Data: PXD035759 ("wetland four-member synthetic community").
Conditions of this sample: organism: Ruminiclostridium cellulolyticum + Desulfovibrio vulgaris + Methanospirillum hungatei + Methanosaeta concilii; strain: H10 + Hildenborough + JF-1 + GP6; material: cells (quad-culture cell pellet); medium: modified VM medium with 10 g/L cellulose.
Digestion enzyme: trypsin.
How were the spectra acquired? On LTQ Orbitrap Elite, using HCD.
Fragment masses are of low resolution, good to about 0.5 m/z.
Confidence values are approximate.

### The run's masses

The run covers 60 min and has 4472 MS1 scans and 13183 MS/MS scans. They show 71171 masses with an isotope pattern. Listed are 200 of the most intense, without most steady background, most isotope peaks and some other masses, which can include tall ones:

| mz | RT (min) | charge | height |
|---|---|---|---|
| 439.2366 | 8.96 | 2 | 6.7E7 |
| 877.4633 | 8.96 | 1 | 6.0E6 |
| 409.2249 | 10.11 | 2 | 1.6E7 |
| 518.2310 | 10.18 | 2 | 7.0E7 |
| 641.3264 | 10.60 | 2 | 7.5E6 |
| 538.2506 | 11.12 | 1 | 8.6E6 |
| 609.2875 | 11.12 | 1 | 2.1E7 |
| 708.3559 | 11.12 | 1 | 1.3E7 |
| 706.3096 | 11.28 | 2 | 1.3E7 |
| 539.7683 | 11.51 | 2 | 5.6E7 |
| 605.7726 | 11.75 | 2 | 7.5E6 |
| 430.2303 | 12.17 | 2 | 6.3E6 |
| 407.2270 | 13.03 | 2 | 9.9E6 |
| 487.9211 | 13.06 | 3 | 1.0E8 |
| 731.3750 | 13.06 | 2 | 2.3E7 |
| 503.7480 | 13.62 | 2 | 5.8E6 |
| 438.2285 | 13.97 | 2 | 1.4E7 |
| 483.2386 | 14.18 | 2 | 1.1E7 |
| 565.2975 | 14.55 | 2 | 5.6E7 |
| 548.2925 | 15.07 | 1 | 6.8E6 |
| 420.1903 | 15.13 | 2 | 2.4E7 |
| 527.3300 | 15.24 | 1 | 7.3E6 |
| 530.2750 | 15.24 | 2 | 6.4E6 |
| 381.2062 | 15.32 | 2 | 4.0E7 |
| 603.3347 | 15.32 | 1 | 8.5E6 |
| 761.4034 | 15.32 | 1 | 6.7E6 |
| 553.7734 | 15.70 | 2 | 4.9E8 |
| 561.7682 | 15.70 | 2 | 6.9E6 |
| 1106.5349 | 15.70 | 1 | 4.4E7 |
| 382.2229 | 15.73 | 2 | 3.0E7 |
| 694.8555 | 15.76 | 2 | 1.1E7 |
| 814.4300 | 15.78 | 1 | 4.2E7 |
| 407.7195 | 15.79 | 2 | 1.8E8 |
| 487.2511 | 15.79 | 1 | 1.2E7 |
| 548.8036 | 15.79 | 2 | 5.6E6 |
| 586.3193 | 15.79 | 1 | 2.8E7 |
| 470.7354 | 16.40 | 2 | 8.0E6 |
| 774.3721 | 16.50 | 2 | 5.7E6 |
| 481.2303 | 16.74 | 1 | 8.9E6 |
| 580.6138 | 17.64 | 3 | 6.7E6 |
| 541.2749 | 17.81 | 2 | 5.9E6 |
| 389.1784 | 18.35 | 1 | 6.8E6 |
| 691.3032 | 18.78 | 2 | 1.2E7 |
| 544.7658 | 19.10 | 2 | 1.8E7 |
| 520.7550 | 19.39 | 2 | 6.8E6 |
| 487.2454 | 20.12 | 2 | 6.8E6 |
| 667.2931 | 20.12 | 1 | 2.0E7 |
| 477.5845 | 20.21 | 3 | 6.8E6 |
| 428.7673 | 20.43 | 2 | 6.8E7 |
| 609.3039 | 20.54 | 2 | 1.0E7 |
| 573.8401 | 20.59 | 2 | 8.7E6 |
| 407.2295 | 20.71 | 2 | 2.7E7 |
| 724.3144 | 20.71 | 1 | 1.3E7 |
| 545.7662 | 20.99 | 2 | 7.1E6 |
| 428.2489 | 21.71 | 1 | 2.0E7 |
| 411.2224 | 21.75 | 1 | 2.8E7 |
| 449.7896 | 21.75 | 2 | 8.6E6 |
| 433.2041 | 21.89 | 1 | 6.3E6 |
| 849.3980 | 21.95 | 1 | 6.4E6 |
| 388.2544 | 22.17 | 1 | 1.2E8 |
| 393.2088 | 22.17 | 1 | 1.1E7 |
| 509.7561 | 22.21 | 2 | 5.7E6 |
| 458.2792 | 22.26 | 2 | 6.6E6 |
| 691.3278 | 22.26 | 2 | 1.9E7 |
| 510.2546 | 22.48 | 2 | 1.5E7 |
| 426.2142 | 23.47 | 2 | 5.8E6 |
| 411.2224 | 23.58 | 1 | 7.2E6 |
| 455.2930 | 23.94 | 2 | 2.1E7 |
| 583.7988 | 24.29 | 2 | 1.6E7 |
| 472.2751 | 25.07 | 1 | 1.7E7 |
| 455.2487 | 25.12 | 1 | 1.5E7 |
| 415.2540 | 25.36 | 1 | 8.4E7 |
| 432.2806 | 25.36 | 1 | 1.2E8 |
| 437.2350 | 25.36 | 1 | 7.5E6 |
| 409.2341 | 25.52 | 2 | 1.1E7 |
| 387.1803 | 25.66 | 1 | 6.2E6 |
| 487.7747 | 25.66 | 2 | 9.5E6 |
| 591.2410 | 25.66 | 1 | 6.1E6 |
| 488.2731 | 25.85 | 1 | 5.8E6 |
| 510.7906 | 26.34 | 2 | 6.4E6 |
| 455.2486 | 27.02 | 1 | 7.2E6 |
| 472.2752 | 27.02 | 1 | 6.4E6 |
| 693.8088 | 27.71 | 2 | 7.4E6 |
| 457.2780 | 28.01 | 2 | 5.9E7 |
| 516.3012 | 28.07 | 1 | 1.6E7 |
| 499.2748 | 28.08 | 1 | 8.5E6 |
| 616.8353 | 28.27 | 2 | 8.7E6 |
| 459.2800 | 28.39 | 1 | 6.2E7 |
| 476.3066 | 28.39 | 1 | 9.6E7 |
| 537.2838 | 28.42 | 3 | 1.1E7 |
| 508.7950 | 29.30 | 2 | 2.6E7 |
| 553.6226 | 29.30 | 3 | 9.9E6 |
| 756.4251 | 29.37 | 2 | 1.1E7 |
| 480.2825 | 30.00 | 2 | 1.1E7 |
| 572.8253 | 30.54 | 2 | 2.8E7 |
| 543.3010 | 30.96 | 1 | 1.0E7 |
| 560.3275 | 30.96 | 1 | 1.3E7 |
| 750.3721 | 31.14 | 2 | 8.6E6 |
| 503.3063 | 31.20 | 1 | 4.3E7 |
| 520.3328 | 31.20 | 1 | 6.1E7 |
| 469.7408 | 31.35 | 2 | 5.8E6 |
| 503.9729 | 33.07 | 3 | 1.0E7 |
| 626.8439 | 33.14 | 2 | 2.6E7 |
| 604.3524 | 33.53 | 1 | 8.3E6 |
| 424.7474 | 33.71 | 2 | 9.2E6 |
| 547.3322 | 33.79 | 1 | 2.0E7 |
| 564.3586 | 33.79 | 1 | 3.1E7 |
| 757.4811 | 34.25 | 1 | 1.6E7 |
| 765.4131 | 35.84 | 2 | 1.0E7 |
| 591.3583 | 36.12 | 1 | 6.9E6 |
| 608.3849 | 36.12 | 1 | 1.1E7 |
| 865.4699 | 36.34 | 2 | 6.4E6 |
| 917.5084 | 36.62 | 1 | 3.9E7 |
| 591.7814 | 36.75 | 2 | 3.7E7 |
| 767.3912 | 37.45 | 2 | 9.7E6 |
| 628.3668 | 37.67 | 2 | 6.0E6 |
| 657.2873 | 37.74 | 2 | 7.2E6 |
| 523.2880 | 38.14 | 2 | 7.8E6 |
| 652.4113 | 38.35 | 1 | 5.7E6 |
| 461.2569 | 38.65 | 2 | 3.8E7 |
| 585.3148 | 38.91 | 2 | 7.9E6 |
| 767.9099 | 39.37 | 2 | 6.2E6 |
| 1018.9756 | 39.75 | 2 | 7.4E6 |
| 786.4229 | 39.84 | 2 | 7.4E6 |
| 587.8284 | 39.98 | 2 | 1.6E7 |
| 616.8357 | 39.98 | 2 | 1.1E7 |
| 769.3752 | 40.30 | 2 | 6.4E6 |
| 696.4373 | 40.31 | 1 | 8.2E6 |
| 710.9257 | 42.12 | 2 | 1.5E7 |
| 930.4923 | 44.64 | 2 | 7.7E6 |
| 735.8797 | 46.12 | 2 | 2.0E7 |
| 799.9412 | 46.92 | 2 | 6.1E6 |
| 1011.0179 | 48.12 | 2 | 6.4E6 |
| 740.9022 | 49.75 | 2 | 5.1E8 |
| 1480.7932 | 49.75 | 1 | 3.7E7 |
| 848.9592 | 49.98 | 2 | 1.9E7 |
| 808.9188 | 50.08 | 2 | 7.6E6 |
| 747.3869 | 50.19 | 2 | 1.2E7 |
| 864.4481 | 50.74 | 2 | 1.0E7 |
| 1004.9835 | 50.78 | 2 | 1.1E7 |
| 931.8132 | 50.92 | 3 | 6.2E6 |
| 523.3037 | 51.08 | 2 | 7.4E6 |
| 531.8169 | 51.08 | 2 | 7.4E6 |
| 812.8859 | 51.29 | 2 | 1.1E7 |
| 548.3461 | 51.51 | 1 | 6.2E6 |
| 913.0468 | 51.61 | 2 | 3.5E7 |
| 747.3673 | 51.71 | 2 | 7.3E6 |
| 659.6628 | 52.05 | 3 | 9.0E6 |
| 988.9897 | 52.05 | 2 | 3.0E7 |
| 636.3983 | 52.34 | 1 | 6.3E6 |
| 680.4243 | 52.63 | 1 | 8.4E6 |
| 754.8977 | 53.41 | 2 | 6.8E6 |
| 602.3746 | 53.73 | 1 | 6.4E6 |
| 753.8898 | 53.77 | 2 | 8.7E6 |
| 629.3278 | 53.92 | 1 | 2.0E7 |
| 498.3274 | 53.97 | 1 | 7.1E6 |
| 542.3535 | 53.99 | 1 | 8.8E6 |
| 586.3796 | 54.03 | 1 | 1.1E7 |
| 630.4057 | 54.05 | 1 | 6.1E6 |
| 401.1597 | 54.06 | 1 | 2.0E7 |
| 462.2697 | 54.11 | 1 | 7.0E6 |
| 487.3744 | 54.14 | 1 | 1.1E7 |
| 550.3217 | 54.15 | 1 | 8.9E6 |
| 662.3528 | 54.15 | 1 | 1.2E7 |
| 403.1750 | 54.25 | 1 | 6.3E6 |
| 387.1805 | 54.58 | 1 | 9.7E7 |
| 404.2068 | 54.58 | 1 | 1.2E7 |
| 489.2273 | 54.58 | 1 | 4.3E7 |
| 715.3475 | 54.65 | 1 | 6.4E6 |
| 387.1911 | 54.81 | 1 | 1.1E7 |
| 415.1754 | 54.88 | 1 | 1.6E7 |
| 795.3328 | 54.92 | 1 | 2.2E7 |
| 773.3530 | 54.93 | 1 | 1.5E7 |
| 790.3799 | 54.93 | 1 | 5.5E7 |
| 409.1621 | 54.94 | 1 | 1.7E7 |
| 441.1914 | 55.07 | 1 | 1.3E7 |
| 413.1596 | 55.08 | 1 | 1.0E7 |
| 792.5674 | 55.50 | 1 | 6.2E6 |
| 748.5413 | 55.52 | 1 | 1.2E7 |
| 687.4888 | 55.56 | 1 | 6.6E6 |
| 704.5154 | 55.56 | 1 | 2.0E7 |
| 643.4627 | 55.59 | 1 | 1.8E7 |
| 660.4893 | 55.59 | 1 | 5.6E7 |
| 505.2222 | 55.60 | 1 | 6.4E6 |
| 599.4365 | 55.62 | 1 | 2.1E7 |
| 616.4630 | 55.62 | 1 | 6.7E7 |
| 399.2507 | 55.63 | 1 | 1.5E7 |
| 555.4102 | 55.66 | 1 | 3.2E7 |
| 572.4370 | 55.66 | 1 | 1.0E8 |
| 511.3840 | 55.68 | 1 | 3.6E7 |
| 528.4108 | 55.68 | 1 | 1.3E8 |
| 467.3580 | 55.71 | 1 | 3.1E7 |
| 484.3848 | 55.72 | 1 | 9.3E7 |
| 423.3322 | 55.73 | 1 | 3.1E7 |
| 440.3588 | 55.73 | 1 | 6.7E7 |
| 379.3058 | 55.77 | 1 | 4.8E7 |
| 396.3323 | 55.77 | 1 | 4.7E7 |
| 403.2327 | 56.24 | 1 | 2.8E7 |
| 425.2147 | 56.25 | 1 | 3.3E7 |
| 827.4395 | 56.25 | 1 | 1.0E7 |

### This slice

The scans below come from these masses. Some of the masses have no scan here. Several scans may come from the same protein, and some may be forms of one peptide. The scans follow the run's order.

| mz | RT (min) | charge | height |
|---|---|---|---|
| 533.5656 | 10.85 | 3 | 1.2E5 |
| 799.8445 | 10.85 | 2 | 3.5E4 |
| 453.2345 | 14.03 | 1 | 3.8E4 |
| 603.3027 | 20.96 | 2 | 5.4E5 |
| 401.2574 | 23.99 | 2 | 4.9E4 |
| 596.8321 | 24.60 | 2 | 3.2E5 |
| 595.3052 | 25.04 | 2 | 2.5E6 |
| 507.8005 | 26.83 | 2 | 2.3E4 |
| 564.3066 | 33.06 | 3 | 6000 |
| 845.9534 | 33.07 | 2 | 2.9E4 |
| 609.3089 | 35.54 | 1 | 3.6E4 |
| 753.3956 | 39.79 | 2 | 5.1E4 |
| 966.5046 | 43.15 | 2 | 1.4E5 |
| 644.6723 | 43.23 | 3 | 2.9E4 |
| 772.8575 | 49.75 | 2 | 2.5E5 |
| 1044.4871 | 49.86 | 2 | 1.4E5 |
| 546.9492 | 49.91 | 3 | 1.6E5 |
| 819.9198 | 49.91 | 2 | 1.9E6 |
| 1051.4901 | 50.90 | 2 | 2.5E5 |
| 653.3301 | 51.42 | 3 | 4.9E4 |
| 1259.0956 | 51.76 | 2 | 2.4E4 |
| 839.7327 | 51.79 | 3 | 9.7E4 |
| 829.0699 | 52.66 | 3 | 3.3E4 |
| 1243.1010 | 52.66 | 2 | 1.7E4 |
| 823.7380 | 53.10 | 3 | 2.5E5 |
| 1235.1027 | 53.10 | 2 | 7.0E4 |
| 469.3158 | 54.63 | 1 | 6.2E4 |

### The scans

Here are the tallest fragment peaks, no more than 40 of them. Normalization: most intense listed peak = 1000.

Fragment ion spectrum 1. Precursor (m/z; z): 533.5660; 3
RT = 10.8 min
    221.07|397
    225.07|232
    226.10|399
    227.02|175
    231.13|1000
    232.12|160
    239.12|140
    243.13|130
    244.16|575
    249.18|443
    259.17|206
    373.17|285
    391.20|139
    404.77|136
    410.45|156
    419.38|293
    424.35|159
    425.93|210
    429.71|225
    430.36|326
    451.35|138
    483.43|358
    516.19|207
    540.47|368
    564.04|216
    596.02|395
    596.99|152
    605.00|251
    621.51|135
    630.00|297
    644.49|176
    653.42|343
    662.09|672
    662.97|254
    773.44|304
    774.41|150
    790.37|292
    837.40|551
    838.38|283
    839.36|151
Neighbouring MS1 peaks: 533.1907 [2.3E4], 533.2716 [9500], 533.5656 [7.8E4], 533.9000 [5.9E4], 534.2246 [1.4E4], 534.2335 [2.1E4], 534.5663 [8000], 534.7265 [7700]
Best hit: EFNENKPSM[+15.9949]DM[+15.9949]PK
ID confidence: almost certain
Protein: Ig-like, group 2 (Ccel_3406, B8I1Q9)
Peak assignments:
y2-H2O 226.10
y2 244.16
a2 249.18
b2-H2O 259.17
y3 or b3 391.20
y7 2+ 419.38
b7 2+ 430.36
y8 2+ 483.43
y9 2+ 540.47
b10-H2O 2+ or y10-H2O 2+ 596.02
y10 2+ or b10 2+ 605.00
y5 653.42
y11 2+ 662.09
y7 837.40
y7 isotope 838.38

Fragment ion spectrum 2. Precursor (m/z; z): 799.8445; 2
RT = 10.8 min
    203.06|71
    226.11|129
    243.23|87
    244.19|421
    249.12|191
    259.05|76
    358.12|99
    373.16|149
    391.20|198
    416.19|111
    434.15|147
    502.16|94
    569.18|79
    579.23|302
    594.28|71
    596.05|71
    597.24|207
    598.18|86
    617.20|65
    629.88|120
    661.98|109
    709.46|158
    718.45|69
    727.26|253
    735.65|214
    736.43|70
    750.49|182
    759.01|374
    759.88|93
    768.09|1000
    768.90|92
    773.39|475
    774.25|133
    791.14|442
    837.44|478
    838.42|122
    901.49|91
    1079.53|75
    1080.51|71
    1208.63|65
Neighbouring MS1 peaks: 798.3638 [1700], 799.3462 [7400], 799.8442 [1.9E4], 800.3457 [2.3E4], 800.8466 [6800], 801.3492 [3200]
The same neutral mass as scan 1, at another charge and at about the same time. The peaks in common include that scan's y2, y7 and y11 2+.
Best hit: EFNENKPSM[+15.9949]DM[+15.9949]PK
ID confidence: almost certain
Protein: Ig-like, group 2 (Ccel_3406, B8I1Q9)
Peak assignments:
y2-H2O 226.11
y2 244.19
a2 249.12
b2-H2O 259.05
b3-H2O or y3-H2O 373.16
b3 or y3 391.20
b4-H2O 502.16
b5-NH3 617.20
y11 2+ 661.98
y12 2+ 735.65
prec-H2O 2+ 791.14
y7 837.44
y7 isotope 838.42
y9 1079.53

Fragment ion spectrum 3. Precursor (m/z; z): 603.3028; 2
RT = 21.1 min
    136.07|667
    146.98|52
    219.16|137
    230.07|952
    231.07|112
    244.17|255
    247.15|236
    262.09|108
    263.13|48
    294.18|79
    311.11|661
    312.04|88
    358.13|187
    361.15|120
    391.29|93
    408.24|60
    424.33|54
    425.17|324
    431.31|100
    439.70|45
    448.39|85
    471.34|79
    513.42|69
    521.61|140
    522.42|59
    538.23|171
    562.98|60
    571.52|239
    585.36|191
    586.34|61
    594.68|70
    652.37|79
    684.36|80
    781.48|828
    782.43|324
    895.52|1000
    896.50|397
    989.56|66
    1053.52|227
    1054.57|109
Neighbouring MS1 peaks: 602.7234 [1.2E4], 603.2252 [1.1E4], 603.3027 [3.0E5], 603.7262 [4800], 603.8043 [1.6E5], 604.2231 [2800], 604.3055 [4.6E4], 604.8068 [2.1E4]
Best hit: YM[+15.9949]NPVNINPK
ID confidence: almost certain
Protein: Ig-like, group 2 (Ccel_3406, B8I1Q9)
Peak assignments:
y2 244.17
b2-NH3 294.18
b2 311.11
y3 358.13
y7 2+ 391.29
b3-NH3 408.24
b3 425.17
y8 2+ 448.39
y4 471.34
y5 585.36
y5 isotope 586.34
y6 684.36
y7 781.48
y7 isotope 782.43
y8 895.52
y8 isotope 896.50

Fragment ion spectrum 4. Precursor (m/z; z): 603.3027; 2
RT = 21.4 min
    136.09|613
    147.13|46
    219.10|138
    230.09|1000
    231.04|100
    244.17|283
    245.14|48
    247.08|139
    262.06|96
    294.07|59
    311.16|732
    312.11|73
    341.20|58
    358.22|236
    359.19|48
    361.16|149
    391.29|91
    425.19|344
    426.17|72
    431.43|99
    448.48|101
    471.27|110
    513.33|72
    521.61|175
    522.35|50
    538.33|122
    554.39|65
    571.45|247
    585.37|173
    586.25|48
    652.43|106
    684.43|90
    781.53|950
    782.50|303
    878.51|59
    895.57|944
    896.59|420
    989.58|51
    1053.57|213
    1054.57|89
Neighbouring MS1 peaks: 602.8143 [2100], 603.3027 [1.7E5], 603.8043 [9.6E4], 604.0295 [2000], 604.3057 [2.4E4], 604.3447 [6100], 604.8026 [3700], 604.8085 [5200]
The same precursor as scan 3 and at about the same time. The peaks in common include scan 3's y3, y4, y5, y6, y7, y7 2+, y8 and y8 2+.
Best hit: YM[+15.9949]NPVNINPK
ID confidence: almost certain
Protein: Ig-like, group 2 (Ccel_3406, B8I1Q9)
Peak assignments:
y1 147.13
y2 244.17
b2-NH3 294.07
b2 311.16
y3-NH3 341.20
y3 358.22
y3 isotope 359.19
y7 2+ 391.29
b3 425.19
b3 isotope 426.17
y8 2+ 448.48
y4 471.27
y5 585.37
y5 isotope 586.25
y6 684.43
y7 781.53
y7 isotope 782.50
y8-NH3 878.51
y8 895.57
y8 isotope 896.59

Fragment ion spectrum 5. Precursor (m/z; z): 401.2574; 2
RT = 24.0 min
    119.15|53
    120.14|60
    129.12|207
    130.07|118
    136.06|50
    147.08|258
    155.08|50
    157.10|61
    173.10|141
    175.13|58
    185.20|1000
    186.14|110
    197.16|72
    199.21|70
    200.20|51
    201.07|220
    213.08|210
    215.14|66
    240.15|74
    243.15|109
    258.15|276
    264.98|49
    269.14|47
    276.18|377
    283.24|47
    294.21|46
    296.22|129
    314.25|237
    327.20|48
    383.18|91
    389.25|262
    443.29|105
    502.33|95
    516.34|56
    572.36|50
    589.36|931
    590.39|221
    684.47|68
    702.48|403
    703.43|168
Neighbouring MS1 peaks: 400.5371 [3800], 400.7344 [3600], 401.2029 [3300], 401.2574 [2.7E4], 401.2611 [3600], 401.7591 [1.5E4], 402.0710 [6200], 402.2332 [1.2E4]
Best hit: LVSLLEK
ID confidence: almost certain
Protein: S-layer domain protein (Ccel_0039, B8I3V0)
Peak assignments:
y1-H2O 129.12
y1 147.08
a2 185.20
b2 213.08
y2-H2O 258.15
y2 276.18
y3 389.25
y4 502.33
y5-NH3 572.36
y5 589.36
y5 isotope 590.39

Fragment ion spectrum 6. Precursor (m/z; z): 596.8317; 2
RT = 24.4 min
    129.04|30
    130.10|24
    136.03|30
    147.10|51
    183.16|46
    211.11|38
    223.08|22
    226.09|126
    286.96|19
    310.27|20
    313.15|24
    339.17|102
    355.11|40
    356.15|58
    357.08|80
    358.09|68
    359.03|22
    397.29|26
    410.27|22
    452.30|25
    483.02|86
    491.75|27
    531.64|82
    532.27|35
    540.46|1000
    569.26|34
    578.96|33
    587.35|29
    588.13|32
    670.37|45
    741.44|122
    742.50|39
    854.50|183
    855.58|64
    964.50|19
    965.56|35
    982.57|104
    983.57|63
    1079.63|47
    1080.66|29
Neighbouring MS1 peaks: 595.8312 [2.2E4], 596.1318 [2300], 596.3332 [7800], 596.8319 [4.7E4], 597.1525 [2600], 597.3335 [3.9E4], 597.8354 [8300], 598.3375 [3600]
Best hit: IPQLATTASYK
ID confidence: almost certain
Protein: Ig-like, group 2 (Ccel_3406, B8I1Q9)
Peak assignments:
y1-H2O 129.04
immonium Y 136.03
y1 147.10
a2 183.16
b2 211.11
y2 310.27
b3 339.17
y3 397.29
b4 452.30
y9-H2O 2+ 483.02
y9 2+ 491.75
y10 2+ 540.46
y5 569.26
y6 670.37
y7 741.44
y7 isotope 742.50
y8 854.50
y9-H2O 964.50
y9-NH3 965.56
y9 982.57
y9 isotope 983.57
y10 1079.63
y10 isotope 1080.66

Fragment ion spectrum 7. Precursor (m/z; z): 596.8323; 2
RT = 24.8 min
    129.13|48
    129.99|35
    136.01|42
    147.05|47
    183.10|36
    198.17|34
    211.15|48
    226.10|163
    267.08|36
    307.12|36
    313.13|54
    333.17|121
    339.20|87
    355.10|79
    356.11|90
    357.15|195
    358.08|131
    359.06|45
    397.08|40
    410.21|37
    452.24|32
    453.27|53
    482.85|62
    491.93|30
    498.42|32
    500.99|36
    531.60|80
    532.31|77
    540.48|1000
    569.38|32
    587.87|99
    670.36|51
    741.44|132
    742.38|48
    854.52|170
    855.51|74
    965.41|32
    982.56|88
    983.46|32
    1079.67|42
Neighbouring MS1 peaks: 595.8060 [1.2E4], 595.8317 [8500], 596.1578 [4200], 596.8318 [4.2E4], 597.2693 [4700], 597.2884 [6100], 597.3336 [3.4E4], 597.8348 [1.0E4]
The same precursor as scan 6 and at about the same time. Shared peaks include that scan's y5, y6, y7, y8, y9, y9 2+, y10 and y10 2+.
Best hit: IPQLATTASYK
ID confidence: almost certain
Protein: Ig-like, group 2 (Ccel_3406, B8I1Q9)
Peak assignments:
y1-H2O 129.13
immonium Y 136.01
y1 147.05
a2 183.10
b2 211.15
b3 339.20
y3 397.08
b4 452.24
y9 2+ 491.93
y10 2+ 540.48
y5 569.38
prec-H2O 2+ 587.87
y6 670.36
y7 741.44
y7 isotope 742.38
y8 854.52
y9 982.56
y9 isotope 983.46
y10 1079.67

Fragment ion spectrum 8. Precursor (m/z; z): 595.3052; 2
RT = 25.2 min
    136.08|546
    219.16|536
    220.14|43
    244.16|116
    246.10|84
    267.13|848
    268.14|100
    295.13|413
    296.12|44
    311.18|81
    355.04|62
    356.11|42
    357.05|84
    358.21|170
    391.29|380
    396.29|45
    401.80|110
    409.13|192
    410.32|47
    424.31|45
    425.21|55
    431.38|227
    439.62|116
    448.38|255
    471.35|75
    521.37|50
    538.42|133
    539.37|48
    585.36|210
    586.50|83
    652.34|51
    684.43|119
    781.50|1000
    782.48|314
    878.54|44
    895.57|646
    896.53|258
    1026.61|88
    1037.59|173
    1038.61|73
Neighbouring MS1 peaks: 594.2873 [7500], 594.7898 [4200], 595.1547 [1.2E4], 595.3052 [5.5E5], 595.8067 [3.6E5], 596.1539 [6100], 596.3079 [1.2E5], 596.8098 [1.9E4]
Compared with scan 4, this peptide measures about 15.99 Da lighter. Recurring here: scan 4's y3, y4, y5, y6, y7, y7 2+, y8 and y8 2+. Shifted by that mass: scan 4's b2 to 295.13, b3 to 409.13.
Best hit: YMNPVNINPK
ID confidence: almost certain
Protein: Ig-like, group 2 (Ccel_3406, B8I1Q9)
Peak assignments:
y2 244.16
a2 267.13
b2 295.13
y3 358.21
y7 2+ 391.29
b3 409.13
b3 isotope 410.32
y8 2+ 448.38
y4 471.35
y5 585.36
y6 684.43
y7 781.50
y7 isotope 782.48
y8-NH3 878.54
y8 895.57
y8 isotope 896.53
y9 1026.61

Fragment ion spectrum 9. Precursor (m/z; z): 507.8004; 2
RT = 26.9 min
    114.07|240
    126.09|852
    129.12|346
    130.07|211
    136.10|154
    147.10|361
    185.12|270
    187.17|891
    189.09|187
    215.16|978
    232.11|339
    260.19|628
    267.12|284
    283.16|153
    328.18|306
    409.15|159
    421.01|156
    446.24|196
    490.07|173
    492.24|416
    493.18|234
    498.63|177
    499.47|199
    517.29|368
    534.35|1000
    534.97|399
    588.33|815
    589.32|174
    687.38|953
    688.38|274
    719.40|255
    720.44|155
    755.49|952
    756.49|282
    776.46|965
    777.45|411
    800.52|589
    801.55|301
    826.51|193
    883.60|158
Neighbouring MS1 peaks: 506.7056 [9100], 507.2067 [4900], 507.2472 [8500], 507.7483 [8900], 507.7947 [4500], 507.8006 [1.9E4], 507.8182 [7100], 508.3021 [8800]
Best hit: TLIVAAVDGR
ID confidence: almost certain
Protein: Ig-like, group 2 (Ccel_3406, B8I1Q9)
Peak assignments:
a2 187.17
b2 215.16
y2 232.11
b3 328.18
b4-H2O 409.15
y4 446.24
prec-H2O 2+ 498.63
y5 517.29
y6 588.33
y6 isotope 589.32
y7 687.38
y7 isotope 688.38
y8 800.52
y8 isotope 801.55

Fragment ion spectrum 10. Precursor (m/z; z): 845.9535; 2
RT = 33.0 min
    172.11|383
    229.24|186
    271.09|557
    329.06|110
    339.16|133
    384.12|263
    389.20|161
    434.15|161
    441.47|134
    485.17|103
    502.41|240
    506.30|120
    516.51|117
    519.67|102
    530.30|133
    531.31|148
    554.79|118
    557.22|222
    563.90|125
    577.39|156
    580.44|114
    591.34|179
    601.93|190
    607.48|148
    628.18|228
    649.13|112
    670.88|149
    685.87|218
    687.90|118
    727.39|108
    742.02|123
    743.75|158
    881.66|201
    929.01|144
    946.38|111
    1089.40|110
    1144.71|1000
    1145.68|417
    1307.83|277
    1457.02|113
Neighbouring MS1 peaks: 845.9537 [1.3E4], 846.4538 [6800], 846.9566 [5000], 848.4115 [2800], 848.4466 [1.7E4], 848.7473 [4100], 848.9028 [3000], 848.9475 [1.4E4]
Best hit: GNVLYPTTAGEAVVTAK
ID confidence: highly likely
Protein: Ig-like, group 2 (Ccel_3406, B8I1Q9)
Peak assignments:
b2 172.11
b3 271.09
b4 384.12
b5-NH3 530.30
y12-H2O 2+ 563.90
b7-H2O 727.39
y10 946.38
y12 1144.71
y12 isotope 1145.68
y13 1307.83

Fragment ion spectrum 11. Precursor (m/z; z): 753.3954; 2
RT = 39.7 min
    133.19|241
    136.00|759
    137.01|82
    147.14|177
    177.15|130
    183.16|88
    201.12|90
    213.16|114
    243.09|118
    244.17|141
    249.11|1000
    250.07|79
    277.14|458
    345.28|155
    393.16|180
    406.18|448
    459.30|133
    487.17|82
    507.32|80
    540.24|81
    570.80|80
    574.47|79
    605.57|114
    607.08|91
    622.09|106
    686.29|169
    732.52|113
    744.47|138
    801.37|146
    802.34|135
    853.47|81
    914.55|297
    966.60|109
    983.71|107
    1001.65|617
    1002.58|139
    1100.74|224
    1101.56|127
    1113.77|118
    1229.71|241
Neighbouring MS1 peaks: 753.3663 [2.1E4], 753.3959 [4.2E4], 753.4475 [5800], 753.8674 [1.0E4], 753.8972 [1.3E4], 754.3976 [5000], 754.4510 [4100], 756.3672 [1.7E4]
Best hit: YLEVSLDNLNTPK
ID confidence: almost certain
Protein: Ig-like, group 2 (Ccel_3406, B8I1Q9)
Peak assignments:
y1 147.14
y2 244.17
a2 249.11
b2 277.14
y3 345.28
b3 406.18
y4 459.30
b4-H2O 487.17
b5-H2O 574.47
y6 686.29
prec-H2O 2+ 744.47
y7 801.37
y8 914.55
y9 1001.65
y9 isotope 1002.58
y10 1100.74
y10 isotope 1101.56
y11 1229.71

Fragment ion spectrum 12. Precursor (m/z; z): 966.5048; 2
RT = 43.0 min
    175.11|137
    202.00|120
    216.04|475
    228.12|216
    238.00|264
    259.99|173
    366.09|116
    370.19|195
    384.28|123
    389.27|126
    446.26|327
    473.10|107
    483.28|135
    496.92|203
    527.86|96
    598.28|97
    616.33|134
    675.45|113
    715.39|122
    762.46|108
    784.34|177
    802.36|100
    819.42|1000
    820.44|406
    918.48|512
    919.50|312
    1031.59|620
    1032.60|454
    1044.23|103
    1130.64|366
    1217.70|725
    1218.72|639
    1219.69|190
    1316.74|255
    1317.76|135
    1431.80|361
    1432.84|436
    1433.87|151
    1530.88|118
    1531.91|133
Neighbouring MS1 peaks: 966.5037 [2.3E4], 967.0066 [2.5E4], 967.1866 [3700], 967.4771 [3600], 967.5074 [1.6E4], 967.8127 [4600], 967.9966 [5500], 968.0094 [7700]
Best hit: INSSVDVSVLVGSNDGLTR
ID confidence: almost certain
Protein: Ig-like, group 2 (Ccel_3406, B8I1Q9)
Peak assignments:
y1 175.11
b2 228.12
b4-H2O 384.28
y3 389.27
y4 446.26
b5-H2O 483.28
b6-H2O 598.28
b6 616.33
y6 675.45
b7 715.39
y7 762.46
b8-H2O 784.34
b8 or y8-NH3 802.36
y8 819.42
y8 isotope 820.44
y9 918.48
y9 isotope 919.50
y10 1031.59
y10 isotope 1032.60
y11 1130.64
y12 1217.70
y12 isotope 1218.72
y13 1316.74
y13 isotope 1317.76
y14 1431.80
y15 1530.88
y15 isotope 1531.91

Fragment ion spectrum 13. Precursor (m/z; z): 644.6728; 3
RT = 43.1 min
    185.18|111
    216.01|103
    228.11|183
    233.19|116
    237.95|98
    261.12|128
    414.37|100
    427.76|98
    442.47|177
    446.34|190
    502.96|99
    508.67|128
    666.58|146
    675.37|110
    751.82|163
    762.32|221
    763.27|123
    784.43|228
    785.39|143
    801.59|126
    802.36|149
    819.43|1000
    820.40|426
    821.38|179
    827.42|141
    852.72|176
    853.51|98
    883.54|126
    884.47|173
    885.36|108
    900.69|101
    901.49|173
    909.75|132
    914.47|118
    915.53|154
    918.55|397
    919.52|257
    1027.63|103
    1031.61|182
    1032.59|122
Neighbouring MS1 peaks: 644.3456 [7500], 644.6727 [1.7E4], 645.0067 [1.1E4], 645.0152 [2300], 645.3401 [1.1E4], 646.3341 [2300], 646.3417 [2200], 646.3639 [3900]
Same neutral mass as scan 12, at another charge and at about the same time. The peaks in common include scan 12's b2, y4, y6, y7, y8, y9 and y10.
Best hit: INSSVDVSVLVGSNDGLTR
ID confidence: almost certain
Protein: Ig-like, group 2 (Ccel_3406, B8I1Q9)
Peak assignments:
b2 228.11
b9-H2O 2+ 442.47
y4 446.34
y6 675.37
y7 762.32
y7 isotope 763.27
b8-H2O 784.43
b8 or y8-NH3 802.36
y8 819.43
y8 isotope 820.40
b9-NH3 884.47
b9-NH3 isotope 885.36
b9 901.49
y9 918.55
y9 isotope 919.52
y10 1031.61
y10 isotope 1032.59

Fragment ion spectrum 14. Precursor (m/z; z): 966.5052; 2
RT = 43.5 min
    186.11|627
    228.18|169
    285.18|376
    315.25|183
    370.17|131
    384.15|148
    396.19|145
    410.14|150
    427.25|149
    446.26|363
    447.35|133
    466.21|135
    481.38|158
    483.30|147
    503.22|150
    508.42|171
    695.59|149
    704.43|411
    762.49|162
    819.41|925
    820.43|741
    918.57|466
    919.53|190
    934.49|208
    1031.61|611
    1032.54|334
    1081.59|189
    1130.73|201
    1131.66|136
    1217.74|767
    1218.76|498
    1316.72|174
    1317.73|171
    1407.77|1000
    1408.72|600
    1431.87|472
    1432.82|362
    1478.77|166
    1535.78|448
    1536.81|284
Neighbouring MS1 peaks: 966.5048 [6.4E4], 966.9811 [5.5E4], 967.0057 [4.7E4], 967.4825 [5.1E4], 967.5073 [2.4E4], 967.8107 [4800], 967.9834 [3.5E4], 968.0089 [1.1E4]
The same neutral mass as scan 13, in a different charge state and at about the same time. The peaks in common include that scan's b2, y4, y7, y8, y9 and y10.
Best hit: INSSVDVSVLVGSNDGLTR
ID confidence: almost certain
Protein: Ig-like, group 2 (Ccel_3406, B8I1Q9)
Peak assignments:
b2 228.18
b3 315.25
b4-H2O 384.15
y4 446.26
y4 isotope 447.35
b5-H2O 483.30
y7 762.49
y8 819.41
y9 918.57
y9 isotope 919.53
y10 1031.61
y10 isotope 1032.54
y11 1130.73
y11 isotope 1131.66
y12 1217.74
y12 isotope 1218.76
y13 1316.72
y13 isotope 1317.73
y14 1431.87
y14 isotope 1432.82

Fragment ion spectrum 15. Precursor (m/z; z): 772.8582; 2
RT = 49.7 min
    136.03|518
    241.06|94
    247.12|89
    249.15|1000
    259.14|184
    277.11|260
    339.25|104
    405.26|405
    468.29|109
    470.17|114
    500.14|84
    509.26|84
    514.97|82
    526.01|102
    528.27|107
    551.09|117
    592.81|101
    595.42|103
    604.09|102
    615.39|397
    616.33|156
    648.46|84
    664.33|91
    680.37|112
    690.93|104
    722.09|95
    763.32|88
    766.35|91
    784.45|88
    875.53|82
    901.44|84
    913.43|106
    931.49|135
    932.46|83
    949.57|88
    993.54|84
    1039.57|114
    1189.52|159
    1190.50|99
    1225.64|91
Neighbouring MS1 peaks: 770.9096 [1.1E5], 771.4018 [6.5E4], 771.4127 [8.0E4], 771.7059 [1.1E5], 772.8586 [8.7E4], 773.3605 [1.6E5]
Best hit: unassigned

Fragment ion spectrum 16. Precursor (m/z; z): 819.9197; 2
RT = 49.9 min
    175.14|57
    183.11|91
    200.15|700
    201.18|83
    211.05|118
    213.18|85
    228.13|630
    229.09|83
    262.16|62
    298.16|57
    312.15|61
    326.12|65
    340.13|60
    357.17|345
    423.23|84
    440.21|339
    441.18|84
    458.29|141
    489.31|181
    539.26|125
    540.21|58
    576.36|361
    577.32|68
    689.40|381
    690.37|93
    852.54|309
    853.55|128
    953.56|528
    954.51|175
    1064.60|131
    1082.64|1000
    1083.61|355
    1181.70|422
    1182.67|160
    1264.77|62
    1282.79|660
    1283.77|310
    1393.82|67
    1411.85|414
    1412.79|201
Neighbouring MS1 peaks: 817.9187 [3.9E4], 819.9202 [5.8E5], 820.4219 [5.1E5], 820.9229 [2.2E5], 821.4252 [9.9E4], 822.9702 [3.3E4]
Best hit: NLETVETYLSGGLSR
ID confidence: almost certain
Protein: 1-(5-phosphoribosyl)-5-[(5-phosphoribosylamino)methylideneamino] imidazole-4-carboxamide isomerase (hisA, B8I5V5)
Peak assignments:
y1 175.14
a2 200.15
b2-NH3 211.05
b2 228.13
y2 262.16
b3-NH3 340.13
b3 357.17
b4-H2O 440.21
b4 458.29
y5 489.31
b5-H2O 539.26
y6 576.36
y6 isotope 577.32
y7 689.40
y7 isotope 690.37
y8 852.54
y8 isotope 853.55
y9 953.56
y9 isotope 954.51
y10-H2O 1064.60
y10 1082.64
y10 isotope 1083.61
y11 1181.70
y11 isotope 1182.67
y12 1282.79
y12 isotope 1283.77
y13-H2O 1393.82
y13 1411.85
y13 isotope 1412.79

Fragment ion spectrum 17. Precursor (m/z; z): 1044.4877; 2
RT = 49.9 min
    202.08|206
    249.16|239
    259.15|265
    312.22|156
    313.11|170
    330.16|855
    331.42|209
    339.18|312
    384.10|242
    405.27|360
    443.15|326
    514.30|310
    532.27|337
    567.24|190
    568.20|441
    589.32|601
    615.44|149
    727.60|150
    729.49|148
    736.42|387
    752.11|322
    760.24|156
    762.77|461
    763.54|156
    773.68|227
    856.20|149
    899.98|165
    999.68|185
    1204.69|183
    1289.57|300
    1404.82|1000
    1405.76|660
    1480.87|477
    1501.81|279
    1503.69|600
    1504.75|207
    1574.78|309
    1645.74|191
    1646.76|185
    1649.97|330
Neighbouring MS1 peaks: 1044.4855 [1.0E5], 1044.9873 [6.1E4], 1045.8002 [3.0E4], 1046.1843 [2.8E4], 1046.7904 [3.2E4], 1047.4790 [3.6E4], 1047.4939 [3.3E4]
Best hit: NSGAIAAVN[+0.9840]GSFFDFGPSGSGK
ID confidence: almost certain
Protein: Ig-like, group 2 (Ccel_3406, B8I1Q9)
Peak assignments:
b2 202.08
b3 259.15
b4-H2O 312.22
b4-NH3 313.11
b4 330.16
b5 443.15
b6 514.30
y6 532.27
b7-H2O 567.24
b7-NH3 568.20
y7 589.32
y8 736.42
y13 1289.57
y14 1404.82
y14 isotope 1405.76
y15 1503.69
y15 isotope 1504.75
y16 1574.78
y17 1645.74
y17 isotope 1646.76

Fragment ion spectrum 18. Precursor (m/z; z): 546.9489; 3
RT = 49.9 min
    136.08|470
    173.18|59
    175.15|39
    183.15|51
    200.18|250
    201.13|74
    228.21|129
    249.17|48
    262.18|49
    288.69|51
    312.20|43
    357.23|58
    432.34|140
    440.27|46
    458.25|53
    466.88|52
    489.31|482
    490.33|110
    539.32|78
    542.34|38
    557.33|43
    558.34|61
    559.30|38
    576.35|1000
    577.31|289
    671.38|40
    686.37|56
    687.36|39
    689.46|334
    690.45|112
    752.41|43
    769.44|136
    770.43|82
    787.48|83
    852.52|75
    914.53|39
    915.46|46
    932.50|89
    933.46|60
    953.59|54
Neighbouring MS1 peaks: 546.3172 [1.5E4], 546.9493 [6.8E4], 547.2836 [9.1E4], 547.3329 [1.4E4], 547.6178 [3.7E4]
Same neutral mass as scan 16, in a different charge state and at about the same time. Recurring here: that scan's b2, b4, y1, y2, y5, y6, y8 and y9.
Best hit: NLETVETYLSGGLSR
ID confidence: almost certain
Protein: 1-(5-phosphoribosyl)-5-[(5-phosphoribosylamino)methylideneamino] imidazole-4-carboxamide isomerase (hisA, B8I5V5)
Peak assignments:
immonium Y 136.08
y1 175.15
a2 200.18
b2 228.21
y2 262.18
y6 2+ 288.69
y4 432.34
b4-H2O 440.27
b4 458.25
b8-H2O 2+ 466.88
y5 489.31
y5 isotope 490.33
b5-H2O 539.32
b5 557.33
y6-H2O 558.34
y6 576.35
y6 isotope 577.31
b6 686.37
y7 or b13 2+ 689.46
b7-H2O 769.44
b7-H2O isotope 770.43
b7 787.48
y8 852.52
b8-H2O 932.50
y9 953.59

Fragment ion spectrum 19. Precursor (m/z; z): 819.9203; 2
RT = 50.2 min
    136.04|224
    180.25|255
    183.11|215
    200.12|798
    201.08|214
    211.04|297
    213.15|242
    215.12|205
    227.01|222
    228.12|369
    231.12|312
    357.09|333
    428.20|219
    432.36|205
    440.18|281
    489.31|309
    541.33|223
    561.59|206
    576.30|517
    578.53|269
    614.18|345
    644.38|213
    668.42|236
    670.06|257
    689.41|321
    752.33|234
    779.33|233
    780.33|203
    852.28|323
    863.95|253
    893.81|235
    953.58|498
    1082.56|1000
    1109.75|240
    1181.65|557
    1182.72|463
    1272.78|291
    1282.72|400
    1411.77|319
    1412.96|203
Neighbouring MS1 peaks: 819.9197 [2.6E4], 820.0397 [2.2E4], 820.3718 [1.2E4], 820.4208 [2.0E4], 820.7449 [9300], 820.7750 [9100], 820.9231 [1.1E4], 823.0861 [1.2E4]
The same neutral mass as scan 18, at another charge and at about the same time. Recurring here: that scan's b2, y4, y5, y6, y8 and y9.
Best hit: NLETVETYLSGGLSR
ID confidence: almost certain
Protein: 1-(5-phosphoribosyl)-5-[(5-phosphoribosylamino)methylideneamino] imidazole-4-carboxamide isomerase (hisA, B8I5V5)
Peak assignments:
immonium Y 136.04
a2 200.12
b2-NH3 211.04
b2 228.12
b3 357.09
y4 432.36
b4-H2O 440.18
y5 489.31
y6 576.30
b6-H2O 668.42
y7 689.41
y8 852.28
y9 953.58
y10 1082.56
y11 1181.65
y11 isotope 1182.72
y12 1282.72
y13 1411.77
y13 isotope 1412.96

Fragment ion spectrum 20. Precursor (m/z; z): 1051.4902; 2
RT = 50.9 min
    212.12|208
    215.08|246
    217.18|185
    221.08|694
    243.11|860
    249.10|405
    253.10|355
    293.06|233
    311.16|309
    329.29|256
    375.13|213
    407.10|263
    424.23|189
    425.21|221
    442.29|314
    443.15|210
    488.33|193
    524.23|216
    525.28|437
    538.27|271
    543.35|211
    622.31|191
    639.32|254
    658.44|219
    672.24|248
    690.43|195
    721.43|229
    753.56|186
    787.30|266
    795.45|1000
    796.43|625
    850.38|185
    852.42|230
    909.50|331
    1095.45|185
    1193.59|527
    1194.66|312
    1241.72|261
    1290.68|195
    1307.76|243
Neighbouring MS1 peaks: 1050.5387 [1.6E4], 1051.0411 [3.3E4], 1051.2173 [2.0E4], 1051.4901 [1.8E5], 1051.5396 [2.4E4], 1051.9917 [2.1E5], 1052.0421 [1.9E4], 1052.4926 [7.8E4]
Best hit: LEMNYDTLNVNPGSSITFS
ID confidence: highly likely
Protein: Ig-like, group 2 (Ccel_3406, B8I1Q9)
Peak assignments:
a2 215.08
b2 243.11
y2 253.10
b4 488.33
y8 795.45
y8 isotope 796.43
b7-NH3 850.38
y9 909.50
b10 1193.59
b10 isotope 1194.66
b11-NH3 1290.68
b11 1307.76

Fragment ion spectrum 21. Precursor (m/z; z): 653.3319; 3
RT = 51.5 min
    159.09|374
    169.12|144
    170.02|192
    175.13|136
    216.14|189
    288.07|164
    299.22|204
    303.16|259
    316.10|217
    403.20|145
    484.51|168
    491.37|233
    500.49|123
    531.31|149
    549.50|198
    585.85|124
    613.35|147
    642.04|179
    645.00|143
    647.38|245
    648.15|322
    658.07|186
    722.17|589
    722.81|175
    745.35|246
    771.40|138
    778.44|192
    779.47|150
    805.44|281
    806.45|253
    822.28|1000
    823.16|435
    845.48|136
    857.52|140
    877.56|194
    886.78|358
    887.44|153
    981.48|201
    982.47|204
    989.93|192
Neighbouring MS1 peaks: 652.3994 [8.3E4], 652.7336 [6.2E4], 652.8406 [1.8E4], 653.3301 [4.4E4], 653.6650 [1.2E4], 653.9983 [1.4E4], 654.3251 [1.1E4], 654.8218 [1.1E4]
Best hit: WESLGAGYLHVVDLDGAR
ID confidence: almost certain
Protein: 1-(5-phosphoribosyl)-5-[(5-phosphoribosylamino)methylideneamino] imidazole-4-carboxamide isomerase (hisA, B8I5V5)
Peak assignments:
immonium W 159.09
y1 175.13
a2 288.07
y3 303.16
b2 316.10
b3 403.20
y9 2+ 491.37
y5 531.31
prec-H2O 3+ 647.38
y12 2+ 658.07
y14 2+ 722.17
y7 745.35
y15 2+ 778.44
y16 2+ 822.28
y17-H2O 2+ 877.56
y17 2+ 886.78
y9 981.48

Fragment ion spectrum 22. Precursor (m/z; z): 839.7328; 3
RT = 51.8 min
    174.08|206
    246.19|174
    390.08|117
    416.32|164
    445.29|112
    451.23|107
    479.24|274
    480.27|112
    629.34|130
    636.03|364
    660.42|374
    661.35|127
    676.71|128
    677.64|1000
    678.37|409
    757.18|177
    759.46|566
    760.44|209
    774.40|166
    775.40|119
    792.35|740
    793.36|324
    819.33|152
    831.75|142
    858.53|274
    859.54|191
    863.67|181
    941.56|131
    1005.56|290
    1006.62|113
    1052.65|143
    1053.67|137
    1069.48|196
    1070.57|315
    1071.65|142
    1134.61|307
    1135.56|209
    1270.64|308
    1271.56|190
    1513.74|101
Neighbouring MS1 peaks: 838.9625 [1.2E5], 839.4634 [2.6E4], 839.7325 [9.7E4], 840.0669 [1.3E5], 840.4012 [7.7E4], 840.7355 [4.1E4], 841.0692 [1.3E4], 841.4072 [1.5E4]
Best hit: TPGATSNYPYW[+31.9898]IEM[+15.9949]VVEDGIVK
ID confidence: highly likely
Protein: Ig-like, group 2 (Ccel_3406, B8I1Q9)
Peak assignments:
y2 246.19
y4 416.32
b9 2+ 445.29
b7 629.34
b11 2+ 636.03
y6 660.42
y6 isotope 661.35
b13 2+ 757.18
y7 759.46
y7 isotope 760.44
b8-H2O 774.40
b8 792.35
b8 isotope 793.36
y8 858.53
y8 isotope 859.54
y14 2+ 863.67
y9 1005.56
y9 isotope 1006.62
y10 1134.61
y10 isotope 1135.56
b11 1270.64
b11 isotope 1271.56

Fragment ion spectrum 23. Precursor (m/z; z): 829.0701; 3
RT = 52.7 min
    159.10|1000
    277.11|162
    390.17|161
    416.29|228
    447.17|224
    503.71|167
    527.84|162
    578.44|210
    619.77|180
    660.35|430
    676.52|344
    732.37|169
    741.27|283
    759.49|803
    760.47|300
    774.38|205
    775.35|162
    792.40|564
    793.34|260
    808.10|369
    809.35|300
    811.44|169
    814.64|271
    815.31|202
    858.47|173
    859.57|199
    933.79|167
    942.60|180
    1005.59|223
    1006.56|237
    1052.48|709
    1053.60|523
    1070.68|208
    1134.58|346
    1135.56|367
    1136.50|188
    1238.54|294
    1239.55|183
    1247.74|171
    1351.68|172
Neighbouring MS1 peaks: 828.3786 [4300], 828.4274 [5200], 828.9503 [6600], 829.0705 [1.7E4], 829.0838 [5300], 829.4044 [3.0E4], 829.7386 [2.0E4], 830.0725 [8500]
Relative to scan 22, the neutral mass is about 31.99 Da lighter. The peaks in common include that scan's b8, y4, y6, y7, y8, y9 and y10. Moved by the same mass, divided by the ion's charge: scan 22's b11 to 1238.54, b11 2+ to 619.77, b13 2+ to 741.27.
Best hit: TPGATSNYPYWIEM[+15.9949]VVEDGIVK
ID confidence: highly likely
Protein: Ig-like, group 2 (Ccel_3406, B8I1Q9)
Peak assignments:
immonium W 159.10
y4 416.29
b11 2+ 619.77
y6 660.35
b12 2+ 676.52
b13 2+ 741.27
y7 759.49
y7 isotope 760.47
b8-H2O 774.38
b8 792.40
b8 isotope 793.34
b14 2+ 814.64
y8 858.47
y9 1005.59
b10 1052.48
b10 isotope 1053.60
y10 1134.58
b11 1238.54
b11 isotope 1239.55
y11 1247.74
b12 1351.68

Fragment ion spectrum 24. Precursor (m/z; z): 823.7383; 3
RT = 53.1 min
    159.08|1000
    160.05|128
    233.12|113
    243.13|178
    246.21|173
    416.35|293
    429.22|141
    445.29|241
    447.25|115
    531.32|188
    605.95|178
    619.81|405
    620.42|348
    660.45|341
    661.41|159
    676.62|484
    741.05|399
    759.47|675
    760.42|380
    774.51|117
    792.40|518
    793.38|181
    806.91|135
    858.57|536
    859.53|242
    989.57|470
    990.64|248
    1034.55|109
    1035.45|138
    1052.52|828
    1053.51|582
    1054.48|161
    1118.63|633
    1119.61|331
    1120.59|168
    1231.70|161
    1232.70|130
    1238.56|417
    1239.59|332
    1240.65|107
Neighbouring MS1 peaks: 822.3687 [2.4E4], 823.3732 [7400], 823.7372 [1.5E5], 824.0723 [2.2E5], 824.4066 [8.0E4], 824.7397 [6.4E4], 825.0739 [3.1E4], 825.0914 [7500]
Against scan 23, this peptide measures about 16.00 Da lighter. Shared peaks include that scan's b11, b11 2+, b12 2+, b13 2+, y4, y6, y7 and y8. Moved by the same mass: scan 23's y9 to 989.57, y10 to 1118.63, y11 to 1231.70.
Best hit: TPGATSNYPYWIEMVVEDGIVK
ID confidence: almost certain
Protein: Ig-like, group 2 (Ccel_3406, B8I1Q9)
Peak assignments:
immonium W 159.08
y2 246.21
y4 416.35
b9 2+ 445.29
y5 531.32
b11 2+ 619.81
y6 660.45
y6 isotope 661.41
b12 2+ 676.62
b13 2+ 741.05
y7 759.47
y7 isotope 760.42
b8 792.40
b8 isotope 793.38
y8 858.57
y8 isotope 859.53
y9 989.57
y9 isotope 990.64
b10-H2O 1034.55
b10-NH3 1035.45
b10 1052.52
b10 isotope 1053.51
y10 1118.63
y10 isotope 1119.61
y11 1231.70
y11 isotope 1232.70
b11 1238.56
b11 isotope 1239.59

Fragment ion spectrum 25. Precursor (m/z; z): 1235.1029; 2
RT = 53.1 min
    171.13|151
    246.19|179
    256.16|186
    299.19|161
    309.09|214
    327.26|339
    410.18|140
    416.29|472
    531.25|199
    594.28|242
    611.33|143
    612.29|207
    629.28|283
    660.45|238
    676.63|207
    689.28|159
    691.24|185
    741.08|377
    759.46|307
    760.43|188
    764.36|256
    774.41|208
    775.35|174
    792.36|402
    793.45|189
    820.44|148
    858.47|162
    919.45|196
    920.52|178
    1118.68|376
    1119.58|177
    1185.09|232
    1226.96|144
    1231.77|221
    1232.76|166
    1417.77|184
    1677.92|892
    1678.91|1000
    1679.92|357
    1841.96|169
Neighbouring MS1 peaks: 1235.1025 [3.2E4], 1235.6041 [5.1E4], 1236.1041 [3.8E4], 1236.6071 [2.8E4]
Same neutral mass as scan 24, in a different charge state and at about the same time. Shared peaks include scan 24's y2, y4, y5, y6, y7, y8, y10 and y11.
Best hit: TPGATSNYPYWIEMVVEDGIVK
ID confidence: almost certain
Protein: Ig-like, group 2 (Ccel_3406, B8I1Q9)
Peak assignments:
a2 171.13
y2 246.19
b3 256.16
a4 299.19
b4-H2O 309.09
b4 327.26
b5-H2O 410.18
y4 416.29
y5 531.25
b7-H2O 611.33
b7-NH3 612.29
b7 629.28
y6 660.45
y7 759.46
y7 isotope 760.43
a8 764.36
b8-H2O 774.41
b8 792.36
b8 isotope 793.45
y8 858.47
y10 1118.68
y10 isotope 1119.58
prec-NH3 2+ 1226.96
y11 1231.77
y11 isotope 1232.76
y12 1417.77
y14 1677.92
y14 isotope 1678.91

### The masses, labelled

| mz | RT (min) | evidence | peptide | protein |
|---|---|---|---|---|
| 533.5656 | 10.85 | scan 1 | EFNENKPSM[+15.9949]DM[+15.9949]PK | Ig-like, group 2 (B8I1Q9) |
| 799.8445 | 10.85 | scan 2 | EFNENKPSM[+15.9949]DM[+15.9949]PK | Ig-like, group 2 (B8I1Q9) |
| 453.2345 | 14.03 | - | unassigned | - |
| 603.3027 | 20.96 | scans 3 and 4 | YM[+15.9949]NPVNINPK | Ig-like, group 2 (B8I1Q9) |
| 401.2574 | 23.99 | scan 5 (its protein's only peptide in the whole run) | LVSLLEK | S-layer domain protein (B8I3V0) (rests on one peptide) |
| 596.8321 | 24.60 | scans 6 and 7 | IPQLATTASYK | Ig-like, group 2 (B8I1Q9) |
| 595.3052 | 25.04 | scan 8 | YMNPVNINPK | Ig-like, group 2 (B8I1Q9) |
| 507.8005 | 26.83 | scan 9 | TLIVAAVDGR | Ig-like, group 2 (B8I1Q9) |
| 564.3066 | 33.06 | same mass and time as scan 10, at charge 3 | GNVLYPTTAGEAVVTAK | Ig-like, group 2 (B8I1Q9) |
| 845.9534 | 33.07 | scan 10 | GNVLYPTTAGEAVVTAK | Ig-like, group 2 (B8I1Q9) |
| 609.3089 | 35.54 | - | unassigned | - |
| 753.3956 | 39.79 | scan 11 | YLEVSLDNLNTPK | Ig-like, group 2 (B8I1Q9) |
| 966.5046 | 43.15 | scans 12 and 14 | INSSVDVSVLVGSNDGLTR | Ig-like, group 2 (B8I1Q9) |
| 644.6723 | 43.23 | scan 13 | INSSVDVSVLVGSNDGLTR | Ig-like, group 2 (B8I1Q9) |
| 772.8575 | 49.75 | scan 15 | unassigned | - |
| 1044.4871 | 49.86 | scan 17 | NSGAIAAVN[+0.9840]GSFFDFGPSGSGK | Ig-like, group 2 (B8I1Q9) |
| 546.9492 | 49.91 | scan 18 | NLETVETYLSGGLSR | hisA |
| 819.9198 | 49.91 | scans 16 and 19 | NLETVETYLSGGLSR | hisA |
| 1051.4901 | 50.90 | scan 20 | LEMNYDTLNVNPGSSITFS | Ig-like, group 2 (B8I1Q9) |
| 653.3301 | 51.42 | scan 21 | WESLGAGYLHVVDLDGAR | hisA |
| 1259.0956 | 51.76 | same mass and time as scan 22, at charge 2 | TPGATSNYPYW[+31.9898]IEM[+15.9949]VVEDGIVK | Ig-like, group 2 (B8I1Q9) |
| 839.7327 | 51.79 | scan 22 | TPGATSNYPYW[+31.9898]IEM[+15.9949]VVEDGIVK | Ig-like, group 2 (B8I1Q9) |
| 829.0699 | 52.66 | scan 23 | TPGATSNYPYWIEM[+15.9949]VVEDGIVK | Ig-like, group 2 (B8I1Q9) |
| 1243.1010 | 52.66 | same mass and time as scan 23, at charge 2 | TPGATSNYPYWIEM[+15.9949]VVEDGIVK | Ig-like, group 2 (B8I1Q9) |
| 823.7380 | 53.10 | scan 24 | TPGATSNYPYWIEMVVEDGIVK | Ig-like, group 2 (B8I1Q9) |
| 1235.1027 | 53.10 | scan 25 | TPGATSNYPYWIEMVVEDGIVK | Ig-like, group 2 (B8I1Q9) |
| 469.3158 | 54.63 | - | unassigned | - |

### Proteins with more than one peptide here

- Scans 1, 2, 3, 4, 6, 7, 8, 9, 10, 11, 12, 13, 14, 17, 20, 22, 23, 24 and 25: 10 peptides of Ig-like, group 2 (Ccel_3406, B8I1Q9). These scans cover residues 96-117, 197-231, 313-322, 424-433, 448-464, 484-502, 682-694, 784-802 and 807-817 of its 952 residues.
- Scans 16, 18, 19 and 21: 2 peptides of 1-(5-phosphoribosyl)-5-[(5-phosphoribosylamino)methylideneamino] imidazole-4-carboxamide isomerase (hisA, B8I5V5). These scans cover residues 39-56 and 85-99 of its 236 residues.